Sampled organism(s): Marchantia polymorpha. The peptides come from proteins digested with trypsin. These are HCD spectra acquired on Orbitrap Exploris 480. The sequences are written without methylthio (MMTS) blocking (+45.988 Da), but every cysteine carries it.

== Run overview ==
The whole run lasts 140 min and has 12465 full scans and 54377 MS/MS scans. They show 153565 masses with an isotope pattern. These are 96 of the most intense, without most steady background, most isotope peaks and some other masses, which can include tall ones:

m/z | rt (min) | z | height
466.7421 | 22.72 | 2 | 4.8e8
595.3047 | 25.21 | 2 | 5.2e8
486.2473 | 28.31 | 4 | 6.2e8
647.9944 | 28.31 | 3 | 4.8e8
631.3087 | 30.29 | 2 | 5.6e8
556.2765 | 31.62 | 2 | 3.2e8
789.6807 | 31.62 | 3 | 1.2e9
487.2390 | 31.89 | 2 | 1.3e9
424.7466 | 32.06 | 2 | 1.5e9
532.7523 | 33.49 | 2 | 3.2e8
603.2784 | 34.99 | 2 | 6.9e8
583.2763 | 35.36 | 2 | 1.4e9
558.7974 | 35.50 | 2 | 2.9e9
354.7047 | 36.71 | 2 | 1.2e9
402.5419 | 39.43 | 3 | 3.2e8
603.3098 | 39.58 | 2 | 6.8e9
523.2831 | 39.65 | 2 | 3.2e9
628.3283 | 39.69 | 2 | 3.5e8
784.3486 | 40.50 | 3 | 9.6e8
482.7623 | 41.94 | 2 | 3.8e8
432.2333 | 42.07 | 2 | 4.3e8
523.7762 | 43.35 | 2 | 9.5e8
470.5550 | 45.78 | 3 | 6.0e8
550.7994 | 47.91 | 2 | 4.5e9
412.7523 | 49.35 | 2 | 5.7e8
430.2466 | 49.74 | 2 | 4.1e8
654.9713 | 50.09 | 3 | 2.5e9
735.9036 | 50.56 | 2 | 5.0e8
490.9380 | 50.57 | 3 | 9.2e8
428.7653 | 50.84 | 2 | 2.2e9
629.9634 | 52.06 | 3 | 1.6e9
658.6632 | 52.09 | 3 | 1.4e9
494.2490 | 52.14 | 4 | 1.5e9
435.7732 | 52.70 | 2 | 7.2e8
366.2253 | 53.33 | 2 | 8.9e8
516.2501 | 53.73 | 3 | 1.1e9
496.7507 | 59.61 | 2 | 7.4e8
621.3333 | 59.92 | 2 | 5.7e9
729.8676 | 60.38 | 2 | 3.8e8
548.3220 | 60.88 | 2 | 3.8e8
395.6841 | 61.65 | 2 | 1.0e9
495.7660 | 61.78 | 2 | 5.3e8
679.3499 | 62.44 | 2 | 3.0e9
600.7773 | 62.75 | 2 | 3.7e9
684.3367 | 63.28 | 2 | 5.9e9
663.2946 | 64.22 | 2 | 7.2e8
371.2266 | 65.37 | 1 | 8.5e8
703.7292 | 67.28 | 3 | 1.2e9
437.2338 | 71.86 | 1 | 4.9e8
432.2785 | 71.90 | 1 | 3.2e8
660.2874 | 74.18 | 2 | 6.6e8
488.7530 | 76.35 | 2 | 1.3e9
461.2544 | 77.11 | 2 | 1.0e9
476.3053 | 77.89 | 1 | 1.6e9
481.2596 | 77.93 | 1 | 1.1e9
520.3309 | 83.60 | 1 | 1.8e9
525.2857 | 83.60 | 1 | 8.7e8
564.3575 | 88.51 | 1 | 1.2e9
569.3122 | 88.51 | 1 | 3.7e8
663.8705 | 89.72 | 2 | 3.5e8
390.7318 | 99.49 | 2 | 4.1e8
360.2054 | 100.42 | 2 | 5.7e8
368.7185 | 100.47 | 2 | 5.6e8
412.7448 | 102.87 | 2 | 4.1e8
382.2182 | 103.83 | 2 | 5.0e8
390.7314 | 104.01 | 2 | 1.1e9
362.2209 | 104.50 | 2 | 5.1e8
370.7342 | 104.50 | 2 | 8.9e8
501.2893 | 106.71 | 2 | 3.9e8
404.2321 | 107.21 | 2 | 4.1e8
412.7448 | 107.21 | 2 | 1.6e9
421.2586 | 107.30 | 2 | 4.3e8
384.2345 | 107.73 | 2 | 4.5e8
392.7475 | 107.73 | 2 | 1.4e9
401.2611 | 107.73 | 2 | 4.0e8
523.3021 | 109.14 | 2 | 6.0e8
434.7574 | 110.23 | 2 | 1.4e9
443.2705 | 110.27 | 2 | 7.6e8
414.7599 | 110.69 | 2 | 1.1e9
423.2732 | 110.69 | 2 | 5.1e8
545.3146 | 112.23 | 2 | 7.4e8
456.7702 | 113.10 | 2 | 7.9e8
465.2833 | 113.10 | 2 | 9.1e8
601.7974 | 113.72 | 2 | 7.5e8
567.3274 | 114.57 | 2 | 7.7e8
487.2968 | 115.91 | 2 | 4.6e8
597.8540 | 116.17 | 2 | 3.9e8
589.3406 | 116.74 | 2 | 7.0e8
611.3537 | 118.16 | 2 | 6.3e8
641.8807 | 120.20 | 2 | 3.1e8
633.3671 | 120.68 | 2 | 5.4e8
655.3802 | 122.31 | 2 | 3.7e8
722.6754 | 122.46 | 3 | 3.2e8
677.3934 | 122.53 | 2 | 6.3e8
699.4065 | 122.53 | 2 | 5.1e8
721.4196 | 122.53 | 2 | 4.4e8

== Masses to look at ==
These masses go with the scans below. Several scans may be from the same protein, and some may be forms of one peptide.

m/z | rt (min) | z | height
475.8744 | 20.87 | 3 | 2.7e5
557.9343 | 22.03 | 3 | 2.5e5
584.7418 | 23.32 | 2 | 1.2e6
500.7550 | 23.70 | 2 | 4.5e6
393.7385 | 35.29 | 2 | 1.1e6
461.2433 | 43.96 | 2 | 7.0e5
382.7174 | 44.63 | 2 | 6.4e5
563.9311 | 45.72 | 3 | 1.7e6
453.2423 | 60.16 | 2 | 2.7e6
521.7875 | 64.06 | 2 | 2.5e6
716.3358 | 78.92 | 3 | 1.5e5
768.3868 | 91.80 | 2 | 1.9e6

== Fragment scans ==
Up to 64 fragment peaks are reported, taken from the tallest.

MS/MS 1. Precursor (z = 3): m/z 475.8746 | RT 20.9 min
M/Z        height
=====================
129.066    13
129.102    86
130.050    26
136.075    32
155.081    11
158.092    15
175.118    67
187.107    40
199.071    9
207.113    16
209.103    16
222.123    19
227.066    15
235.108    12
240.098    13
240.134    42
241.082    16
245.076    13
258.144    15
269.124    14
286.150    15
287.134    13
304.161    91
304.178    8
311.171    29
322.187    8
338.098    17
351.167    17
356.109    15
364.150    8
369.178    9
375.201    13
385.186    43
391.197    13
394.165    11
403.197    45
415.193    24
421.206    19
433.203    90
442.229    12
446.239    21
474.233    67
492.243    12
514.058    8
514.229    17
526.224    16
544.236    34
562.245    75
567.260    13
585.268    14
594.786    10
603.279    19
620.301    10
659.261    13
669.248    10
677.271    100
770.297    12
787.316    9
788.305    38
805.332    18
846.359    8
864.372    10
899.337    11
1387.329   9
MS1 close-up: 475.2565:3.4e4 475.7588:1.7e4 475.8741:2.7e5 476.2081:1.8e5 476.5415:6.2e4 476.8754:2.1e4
Explained peaks: 175.12 y1 +R, 304.16 y2 +E, 433.20 y3 +E, 562.25 y4 +E, 677.27 y5 +D, 805.33 y6 +Q, 258.14 b2 +EK, 421.21 b3 +Y, 492.24 b4 +A, 864.37 b7 +EQD, 158.09 y1-17, 286.15 y2-18, 287.13 y2-17, 415.19 y3-18, 544.24 y4-18, 659.26 y5-18, 787.32 y6-18, 788.31 y6-17, 394.17 y6-18^2, 240.13 b2-18, 403.20 b3-18, 474.23 b4-18, 603.28 b5-18, 846.36 b7-18, 207.11 YA-28 internal, 227.07 DE-18 internal, 235.11 YA internal, 245.08 DE internal, 364.15 YAE internal, 136.08 immonium Y
Match: EKYAEQDEEER
Probability: 99%

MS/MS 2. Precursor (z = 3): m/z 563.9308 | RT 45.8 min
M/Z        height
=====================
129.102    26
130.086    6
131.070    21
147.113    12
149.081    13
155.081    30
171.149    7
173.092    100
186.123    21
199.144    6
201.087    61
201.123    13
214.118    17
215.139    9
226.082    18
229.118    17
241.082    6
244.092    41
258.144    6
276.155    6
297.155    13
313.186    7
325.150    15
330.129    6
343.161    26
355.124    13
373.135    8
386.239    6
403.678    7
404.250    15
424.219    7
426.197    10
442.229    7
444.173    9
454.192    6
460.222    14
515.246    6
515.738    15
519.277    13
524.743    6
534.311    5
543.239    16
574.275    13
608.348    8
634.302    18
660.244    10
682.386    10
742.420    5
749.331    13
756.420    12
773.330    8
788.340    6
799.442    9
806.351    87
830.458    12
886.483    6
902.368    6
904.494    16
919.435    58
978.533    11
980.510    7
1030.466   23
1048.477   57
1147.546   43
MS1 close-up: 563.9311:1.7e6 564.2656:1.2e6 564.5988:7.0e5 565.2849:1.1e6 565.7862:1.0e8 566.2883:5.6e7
Explained peaks: 147.11 y1 +K, 276.16 y2 +E, 404.25 y3 +K, 519.28 y4 +D, 634.30 y5 +D, 749.33 y6 +D, 806.35 y7 +G, 403.68 y7^2, 919.44 y8 +L, 460.22 y8^2, 1048.48 y9 +E, 524.74 y9^2, 1147.55 y10 +V, 574.28 y10^2, 201.09 b2 +AE, 330.13 b3 +E, 444.17 b4 +N, 543.24 b5 +V, 129.10 y1-18, 130.09 y1-17, 258.14 y2-18, 386.24 y3-18, 788.34 y7-18, 1030.47 y9-18, 515.74 y9-18^2, 173.09 a2, 515.25 a5, 171.15 VV-28 internal, 186.12 NV-28 internal, 199.14 VV internal, 201.12 VE-28 internal, 214.12 NV internal, 226.08 EN-18 internal, 229.12 VE internal, 244.09 EN internal, 313.19 NVV internal, 325.15 ENV-18 internal, 343.16 ENV internal, 355.12 EEN-18 internal, 373.14 EEN internal, 442.23 ENVV internal
Match: AEENVVELGDDDKEK
Probability: 99%

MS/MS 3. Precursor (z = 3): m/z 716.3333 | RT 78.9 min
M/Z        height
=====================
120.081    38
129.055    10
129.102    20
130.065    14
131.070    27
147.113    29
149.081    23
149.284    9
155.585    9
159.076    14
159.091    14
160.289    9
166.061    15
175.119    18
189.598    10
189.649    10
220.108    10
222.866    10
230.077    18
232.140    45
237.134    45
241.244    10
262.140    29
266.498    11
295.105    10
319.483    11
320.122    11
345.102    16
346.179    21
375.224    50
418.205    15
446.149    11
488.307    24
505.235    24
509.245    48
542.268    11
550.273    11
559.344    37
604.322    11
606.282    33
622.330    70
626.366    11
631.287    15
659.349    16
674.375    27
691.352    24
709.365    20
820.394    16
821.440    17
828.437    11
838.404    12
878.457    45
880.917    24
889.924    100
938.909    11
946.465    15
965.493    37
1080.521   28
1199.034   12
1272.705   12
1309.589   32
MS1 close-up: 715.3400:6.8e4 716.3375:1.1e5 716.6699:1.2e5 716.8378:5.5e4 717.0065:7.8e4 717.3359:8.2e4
Explained peaks: 147.11 y1 +K, 262.14 y2 +D, 375.22 y3 +L, 488.31 y4 +L, 559.34 y5 +A, 674.38 y6 +D, 821.44 y7 +F, 878.46 y8 +G, 965.49 y9 +S, 1080.52 y10 +D, 1309.59 y13 +GGD, 237.13 b2 +VH, 509.25 b5 +GTN, 622.33 b6 +I, 709.37 b7 +S, 838.40 b8 +E, 129.10 y1-18, 604.32 b6-18, 691.35 b7-18, 346.18 b7-18^2, 820.39 b8-18, 159.08 GT internal, 230.08 GGD internal, 320.12 GFD internal, 345.10 GGDD internal, 120.08 immonium F
Match: VHGTNISEGGDDSGFDALLDK
Probability: 99%

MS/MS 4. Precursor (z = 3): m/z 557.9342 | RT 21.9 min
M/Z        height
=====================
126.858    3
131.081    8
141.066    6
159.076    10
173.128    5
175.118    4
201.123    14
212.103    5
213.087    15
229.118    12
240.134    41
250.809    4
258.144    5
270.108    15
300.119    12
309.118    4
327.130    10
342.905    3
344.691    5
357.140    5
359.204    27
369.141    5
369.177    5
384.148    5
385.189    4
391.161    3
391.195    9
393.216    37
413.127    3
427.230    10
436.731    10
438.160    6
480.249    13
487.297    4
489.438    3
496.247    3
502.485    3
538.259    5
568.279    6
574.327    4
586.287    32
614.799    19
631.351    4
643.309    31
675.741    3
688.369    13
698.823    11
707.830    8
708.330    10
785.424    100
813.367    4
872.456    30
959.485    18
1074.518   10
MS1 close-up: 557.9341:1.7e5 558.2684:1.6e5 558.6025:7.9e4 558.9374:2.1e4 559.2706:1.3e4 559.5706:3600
Explained peaks: 175.12 y1 +R, 359.20 y3 +PS, 487.30 y4 +K, 574.33 y5 +S, 631.35 y6 +G, 688.37 y7 +G, 344.69 y7^2, 785.42 y8 +P, 393.22 y8^2, 872.46 y9 +S, 436.73 y9^2, 959.49 y10 +S, 480.25 y10^2, 1074.52 y11 +D, 586.29 y12^2 +P, 614.80 y13^2 +G, 643.31 y14^2 +G, 707.83 y15^2 +E, 159.08 b2 +GT, 258.14 b3 +V, 698.82 y15-18^2, 141.07 b2-18, 240.13 b3-18, 369.18 b4-18, 131.08 a2, 173.13 TV-28 internal, 201.12 TV internal, 212.10 GGP internal, 213.09 PD internal, 229.12 VE internal, 270.11 GPD internal, 300.12 PDS internal, 327.13 GGPD internal, 357.14 GPDS internal, 427.23 PGGSK internal, 708.33 y15^2 isotope
Match: GTVEGGPDSSPGGSKPSR
Probability: 99%

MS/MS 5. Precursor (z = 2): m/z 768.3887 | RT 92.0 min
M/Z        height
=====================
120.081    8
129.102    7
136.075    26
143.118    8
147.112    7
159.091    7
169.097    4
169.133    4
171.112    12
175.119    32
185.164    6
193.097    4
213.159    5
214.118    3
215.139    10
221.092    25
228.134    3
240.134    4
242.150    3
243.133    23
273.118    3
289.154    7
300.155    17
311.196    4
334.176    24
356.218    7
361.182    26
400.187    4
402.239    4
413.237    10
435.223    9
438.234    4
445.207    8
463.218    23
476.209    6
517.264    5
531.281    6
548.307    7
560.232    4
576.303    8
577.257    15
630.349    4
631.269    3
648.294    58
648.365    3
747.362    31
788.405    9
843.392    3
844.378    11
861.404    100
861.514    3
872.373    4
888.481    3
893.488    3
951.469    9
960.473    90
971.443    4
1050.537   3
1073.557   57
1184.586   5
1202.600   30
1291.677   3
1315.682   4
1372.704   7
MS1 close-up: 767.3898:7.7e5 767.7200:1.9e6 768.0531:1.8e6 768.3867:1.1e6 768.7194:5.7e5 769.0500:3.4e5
Explained peaks: 175.12 y1 +R, 361.18 y3 +AD, 476.21 y4 +D, 577.26 y5 +T, 648.29 y6 +A, 747.36 y7 +V, 861.40 y8 +N, 960.47 y9 +V, 1073.56 y10 +L, 1202.60 y11 +E, 1315.68 y12 +L, 1372.70 y13 +G, 221.09 b2 +YG, 334.18 b3 +L, 463.22 b4 +E, 576.30 b5 +L, 888.48 b8 +VNV, 273.12 y2-17, 560.23 y5-17, 631.27 y6-17, 843.39 y8-18, 844.38 y8-17, 1184.59 y11-18, 445.21 b4-18, 193.10 a2, 435.22 a4, 548.31 a5, 143.12 GL-28 internal, 171.11 GL internal, 185.16 LV-28 internal, 213.16 LV internal, 214.12 VN internal, 215.14 LE-28 internal, 243.13 LE internal, 300.16 GLE internal, 356.22 LEL internal, 413.24 GLEL internal, 136.08 immonium Y
Match: YGLELVNVATDADR
Probability: 99%

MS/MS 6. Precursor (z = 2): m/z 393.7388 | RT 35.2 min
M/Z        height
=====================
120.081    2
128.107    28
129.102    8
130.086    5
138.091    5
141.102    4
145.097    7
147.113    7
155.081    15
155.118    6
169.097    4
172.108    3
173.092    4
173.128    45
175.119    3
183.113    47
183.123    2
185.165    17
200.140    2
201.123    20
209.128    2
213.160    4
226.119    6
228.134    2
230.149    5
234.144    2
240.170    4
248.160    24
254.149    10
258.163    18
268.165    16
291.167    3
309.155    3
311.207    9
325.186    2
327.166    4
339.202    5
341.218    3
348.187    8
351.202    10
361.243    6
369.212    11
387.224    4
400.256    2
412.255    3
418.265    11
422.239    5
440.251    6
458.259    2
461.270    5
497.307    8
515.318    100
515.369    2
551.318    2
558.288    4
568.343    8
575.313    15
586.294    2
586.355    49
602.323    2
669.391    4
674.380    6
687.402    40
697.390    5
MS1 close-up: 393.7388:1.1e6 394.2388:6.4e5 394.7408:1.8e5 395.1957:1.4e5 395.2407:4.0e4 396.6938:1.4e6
Explained peaks: 147.11 y1 +K, 248.16 y2 +T, 361.24 y3 +L, 418.27 y4 +G, 515.32 y5 +P, 258.16 y5^2, 586.36 y6 +A, 687.40 y7 +T, 201.12 b2 +VT, 369.21 b4 +AP, 129.10 y1-18, 130.09 y1-17, 230.15 y2-18, 400.26 y4-18, 497.31 y5-18, 568.34 y6-18, 669.39 y7-18, 183.11 b2-18, 254.15 b3-18, 351.20 b4-18, 173.13 a2, 341.22 a4, 141.10 AP-28 internal, 145.10 TA-28 internal, 155.08 PG internal, 169.10 AP internal, 173.09 TA internal, 226.12 APG internal, 268.17 PGL internal, 327.17 TAPG internal, 339.20 APGL internal
Match: VTAPGLTK
Probability: 99%

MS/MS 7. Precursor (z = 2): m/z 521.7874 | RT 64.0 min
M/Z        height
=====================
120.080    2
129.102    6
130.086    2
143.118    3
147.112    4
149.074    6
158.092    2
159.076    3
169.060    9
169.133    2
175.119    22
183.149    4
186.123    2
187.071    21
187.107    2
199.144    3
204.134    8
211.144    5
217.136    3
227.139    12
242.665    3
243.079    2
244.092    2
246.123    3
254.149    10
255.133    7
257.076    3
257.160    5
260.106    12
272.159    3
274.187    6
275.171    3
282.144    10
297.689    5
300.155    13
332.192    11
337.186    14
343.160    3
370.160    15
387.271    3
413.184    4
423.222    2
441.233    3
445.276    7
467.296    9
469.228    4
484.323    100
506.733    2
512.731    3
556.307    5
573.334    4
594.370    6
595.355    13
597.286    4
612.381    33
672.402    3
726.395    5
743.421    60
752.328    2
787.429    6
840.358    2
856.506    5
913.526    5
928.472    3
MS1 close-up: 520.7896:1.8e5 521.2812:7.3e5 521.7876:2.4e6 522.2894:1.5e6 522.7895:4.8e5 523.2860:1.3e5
Explained peaks: 175.12 y1 +R, 274.19 y2 +V, 387.27 y3 +I, 484.32 y4 +P, 242.67 y4^2, 612.38 y5 +Q, 743.42 y6 +M, 856.51 y7 +I, 913.53 y8 +G, 187.07 b2 +EG, 300.16 b3 +I, 158.09 y1-17, 257.16 y2-17, 467.30 y4-17, 595.36 y5-17, 726.40 y6-17, 169.06 b2-18, 282.14 b3-18, 413.18 b4-18, 159.08 a2, 272.16 a3, 183.15 PI-28 internal, 211.14 PI internal, 260.11 MQ internal
Match: EGIMQPIVR
Probability: 99%

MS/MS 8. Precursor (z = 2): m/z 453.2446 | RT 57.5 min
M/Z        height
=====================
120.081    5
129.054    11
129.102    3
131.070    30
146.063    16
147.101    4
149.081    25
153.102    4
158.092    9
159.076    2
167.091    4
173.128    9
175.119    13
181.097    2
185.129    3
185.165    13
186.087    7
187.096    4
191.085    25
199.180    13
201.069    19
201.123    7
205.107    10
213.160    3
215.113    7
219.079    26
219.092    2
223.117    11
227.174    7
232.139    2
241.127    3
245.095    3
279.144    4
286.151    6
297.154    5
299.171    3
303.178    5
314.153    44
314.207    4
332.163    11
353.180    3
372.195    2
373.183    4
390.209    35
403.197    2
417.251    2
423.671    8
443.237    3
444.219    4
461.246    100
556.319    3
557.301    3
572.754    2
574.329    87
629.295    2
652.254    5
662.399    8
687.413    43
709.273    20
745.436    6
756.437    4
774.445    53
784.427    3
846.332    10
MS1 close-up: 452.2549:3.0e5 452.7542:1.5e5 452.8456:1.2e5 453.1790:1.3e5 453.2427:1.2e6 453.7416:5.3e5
Explained peaks: 175.12 y1 +R, 232.14 y2 +G, 303.18 y3 +A, 390.21 y4 +S, 461.25 y5 +A, 574.33 y6 +L, 687.41 y7 +L, 774.45 y8 +S, 219.08 b2 +MS, 332.16 b3 +L, 158.09 y1-17, 215.11 y2-17, 286.15 y3-17, 372.20 y4-18, 373.18 y4-17, 187.10 y4-17^2, 443.24 y5-18, 444.22 y5-17, 556.32 y6-18, 557.30 y6-17, 756.44 y8-18, 201.07 b2-18, 314.15 b3-18, 191.09 a2, 159.08 AS internal, 173.13 SL-28 internal, 185.13 LA internal, 199.18 LL-28 internal, 201.12 SL internal, 227.17 LL internal, 314.21 SLL internal
Match: MSLLASAGR
Probability: 99%

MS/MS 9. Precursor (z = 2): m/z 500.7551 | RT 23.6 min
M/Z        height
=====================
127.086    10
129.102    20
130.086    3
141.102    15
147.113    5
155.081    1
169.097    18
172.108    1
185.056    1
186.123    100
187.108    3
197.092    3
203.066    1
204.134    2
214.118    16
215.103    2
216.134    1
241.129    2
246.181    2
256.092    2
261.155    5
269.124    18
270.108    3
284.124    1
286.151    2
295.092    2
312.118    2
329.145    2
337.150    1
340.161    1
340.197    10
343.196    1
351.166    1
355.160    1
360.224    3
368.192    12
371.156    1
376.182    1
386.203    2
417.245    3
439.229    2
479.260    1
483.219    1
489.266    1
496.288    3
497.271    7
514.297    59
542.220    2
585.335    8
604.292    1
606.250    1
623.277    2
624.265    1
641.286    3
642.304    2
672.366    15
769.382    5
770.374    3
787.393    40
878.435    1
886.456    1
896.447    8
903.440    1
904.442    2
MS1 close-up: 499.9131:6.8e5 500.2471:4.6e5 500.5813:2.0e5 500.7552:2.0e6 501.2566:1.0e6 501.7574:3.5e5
Explained peaks: 147.11 y1 +K, 246.18 y2 +V, 360.22 y3 +N, 417.25 y4 +G, 514.30 y5 +P, 585.34 y6 +A, 672.37 y7 +S, 787.39 y8 +D, 886.46 y9 +V, 214.12 b2 +NV, 329.15 b3 +D, 641.29 b7, 129.10 y1-18, 130.09 y1-17, 343.20 y3-17, 497.27 y5-17, 769.38 y8-18, 770.37 y8-17, 197.09 b2-17, 312.12 b3-17, 623.28 b7-18, 624.27 b7-17, 186.12 a2, 127.09 PG-28 internal, 141.10 AP-28 internal, 155.08 PG internal, 169.10 AP internal, 185.06 DS-18 internal, 187.11 VD-28 internal, 203.07 DS internal, 215.10 VD internal, 269.12 PGN internal, 340.16 APGN internal, 368.19 PGNV internal, 371.16 DSAP internal
Match: NVDSAPGNVK
Probability: 99%
Probably co-isolated: SKGQGHGEIDLDGGK/3 at m/z 499.91, with 204.13 y2, 216.13 b2, 261.16 y3, 376.18 y4, 489.27 y5, 604.29 y6, 903.44 y9

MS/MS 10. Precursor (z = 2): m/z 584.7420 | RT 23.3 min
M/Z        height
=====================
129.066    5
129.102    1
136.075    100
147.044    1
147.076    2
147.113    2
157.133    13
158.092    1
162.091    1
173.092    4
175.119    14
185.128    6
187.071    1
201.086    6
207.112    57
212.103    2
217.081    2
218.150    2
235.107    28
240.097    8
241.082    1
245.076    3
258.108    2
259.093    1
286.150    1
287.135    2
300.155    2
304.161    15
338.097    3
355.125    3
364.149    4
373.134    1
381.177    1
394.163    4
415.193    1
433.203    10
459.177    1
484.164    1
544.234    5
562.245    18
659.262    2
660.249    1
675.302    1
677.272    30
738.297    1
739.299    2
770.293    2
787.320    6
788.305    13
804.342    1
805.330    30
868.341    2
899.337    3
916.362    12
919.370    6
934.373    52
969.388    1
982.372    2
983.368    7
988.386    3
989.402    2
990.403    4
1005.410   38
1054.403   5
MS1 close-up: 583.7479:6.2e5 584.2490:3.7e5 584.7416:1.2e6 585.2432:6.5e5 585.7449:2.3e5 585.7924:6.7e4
Against scan 1, this peptide measures about 257.13 Da lighter. Recurring here: that scan's y1, y2, y3, y4, y5 and y6. Moved by the same mass: scan 1's b4 to 235.11 (b2 here).
Explained peaks: 175.12 y1 +R, 304.16 y2 +E, 433.20 y3 +E, 562.25 y4 +E, 677.27 y5 +D, 805.33 y6 +Q, 934.37 y7 +E, 1005.41 y8 +A, 235.11 b2 +YA, 364.15 b3 +E, 158.09 y1-17, 286.15 y2-18, 287.14 y2-17, 415.19 y3-18, 544.23 y4-18, 659.26 y5-18, 660.25 y5-17, 787.32 y6-18, 788.31 y6-17, 394.16 y6-18^2, 916.36 y7-18, 459.18 y7-17^2, 988.39 y8-17, 207.11 a2, 173.09 AE-28 internal, 201.09 AE internal, 217.08 DE-28 internal, 240.10 EQ-18 internal, 241.08 EE-18 internal, 245.08 DE internal, 258.11 EQ internal, 259.09 EE internal, 355.13 EQD-18 internal, 373.13 EQD internal, 136.08 immonium Y
Match: YAEQDEEER
Probability: 99%

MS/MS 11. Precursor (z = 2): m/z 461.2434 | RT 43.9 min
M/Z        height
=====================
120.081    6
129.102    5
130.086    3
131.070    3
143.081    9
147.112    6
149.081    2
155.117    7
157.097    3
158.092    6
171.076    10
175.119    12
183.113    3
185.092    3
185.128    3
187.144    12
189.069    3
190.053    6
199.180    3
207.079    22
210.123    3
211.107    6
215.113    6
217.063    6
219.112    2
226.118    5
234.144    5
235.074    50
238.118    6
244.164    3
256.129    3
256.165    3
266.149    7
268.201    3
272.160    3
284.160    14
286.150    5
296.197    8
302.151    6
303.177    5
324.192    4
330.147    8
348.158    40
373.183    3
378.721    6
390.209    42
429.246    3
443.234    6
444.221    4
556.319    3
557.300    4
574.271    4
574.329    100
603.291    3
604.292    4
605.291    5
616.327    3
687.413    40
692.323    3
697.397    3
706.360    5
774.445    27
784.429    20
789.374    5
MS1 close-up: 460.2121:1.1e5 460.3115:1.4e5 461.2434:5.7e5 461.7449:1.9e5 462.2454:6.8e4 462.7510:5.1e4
Relative to scan 8, this peptide measures about 16.00 Da heavier. The peaks in common include that scan's y1, y3, y4, y6, y7 and y8. Moved by the same mass: that scan's b2 to 235.07, b3 to 348.16.
Explained peaks: 175.12 y1 +R, 303.18 y3 +AG, 390.21 y4 +S, 574.33 y6 +LA, 687.41 y7 +L, 774.45 y8 +S, 235.07 b2 +M[+15.9949]S, 348.16 b3 +L, 158.09 y1-17, 215.11 y2-17, 286.15 y3-17, 373.18 y4-17, 444.22 y5-17, 556.32 y6-18, 557.30 y6-17, 378.72 y8-18^2, 171.08 b2-64, 217.06 b2-18, 284.16 b3-64, 330.15 b3-18, 443.23 b4-18, 207.08 a2, 429.25 precursor-64^2, 185.13 LA internal, 272.16 LAS internal
Match: M[+15.9949]SLLASAGR
Probability: 99%

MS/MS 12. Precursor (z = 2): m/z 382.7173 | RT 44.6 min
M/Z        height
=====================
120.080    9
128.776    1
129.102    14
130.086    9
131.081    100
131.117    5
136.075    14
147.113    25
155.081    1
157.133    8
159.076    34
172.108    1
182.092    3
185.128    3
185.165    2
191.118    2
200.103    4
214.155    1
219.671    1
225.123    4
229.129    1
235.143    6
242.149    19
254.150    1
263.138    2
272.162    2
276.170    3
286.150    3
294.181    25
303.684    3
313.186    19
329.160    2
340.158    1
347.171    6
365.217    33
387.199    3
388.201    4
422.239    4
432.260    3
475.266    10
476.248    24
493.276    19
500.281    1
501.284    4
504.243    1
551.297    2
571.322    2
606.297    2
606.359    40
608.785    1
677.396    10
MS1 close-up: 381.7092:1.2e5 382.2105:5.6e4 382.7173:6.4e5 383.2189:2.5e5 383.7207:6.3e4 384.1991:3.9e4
Explained peaks: 147.11 y1 +K, 294.18 y2 +F, 365.22 y3 +A, 493.28 y4 +Q, 606.36 y5 +L, 303.68 y5^2, 677.40 y6 +A, 159.08 b2 +SA, 272.16 b3 +L, 129.10 y1-18, 130.09 y1-17, 276.17 y2-18, 475.27 y4-18, 476.25 y4-17, 254.15 b3-18, 131.08 a2, 157.13 AL-28 internal, 172.11 QA-28 internal, 185.13 AL internal, 200.10 QA internal, 214.16 LQ-28 internal, 242.15 LQ internal, 313.19 ALQ internal, 347.17 QAF internal, 120.08 immonium F
Match: SALQAFK
Probability: 99%

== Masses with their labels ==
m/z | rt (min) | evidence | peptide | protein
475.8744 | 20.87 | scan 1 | EKYAEQDEEER | CCHC-type domain-containing protein (A0AAF6AK46)
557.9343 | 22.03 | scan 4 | GTVEGGPDSSPGGSKPSR | CCHC-type domain-containing protein (A0AAF6AK46)
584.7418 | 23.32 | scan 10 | YAEQDEEER | CCHC-type domain-containing protein (A0AAF6AK46)
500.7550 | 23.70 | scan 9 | NVDSAPGNVK | CCHC-type domain-containing protein (A0AAF6AK46)
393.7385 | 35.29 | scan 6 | VTAPGLTK | CCHC-type domain-containing protein (A0AAF6AK46)
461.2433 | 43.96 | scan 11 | M[+15.9949]SLLASAGR | CCHC-type domain-containing protein (A0AAF6AK46)
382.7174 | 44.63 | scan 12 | SALQAFK | CCHC-type domain-containing protein (A0AAF6AK46)
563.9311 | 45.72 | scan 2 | AEENVVELGDDDKEK | CCHC-type domain-containing protein (A0AAF6AK46)
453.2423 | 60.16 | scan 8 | MSLLASAGR | CCHC-type domain-containing protein (A0AAF6AK46)
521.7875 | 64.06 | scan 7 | EGIMQPIVR | CCHC-type domain-containing protein (A0AAF6AK46)
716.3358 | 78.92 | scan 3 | VHGTNISEGGDDSGFDALLDK | CCHC-type domain-containing protein (A0AAF6AK46)
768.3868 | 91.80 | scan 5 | YGLELVNVATDADR | CCHC-type domain-containing protein (A0AAF6AK46)

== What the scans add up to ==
- Scans 1, 2, 3, 4, 5, 6, 7, 8, 9, 10, 11 and 12: 11 peptides of CCHC-type domain-containing protein (Mp_1g00940, A0AAF6AK46). These scans cover residues 791-811, 826-849, 912-929, 940-950, 954-962, 1049-1057, 1085-1099, 1127-1133 and 1188-1195 of its 1212 residues.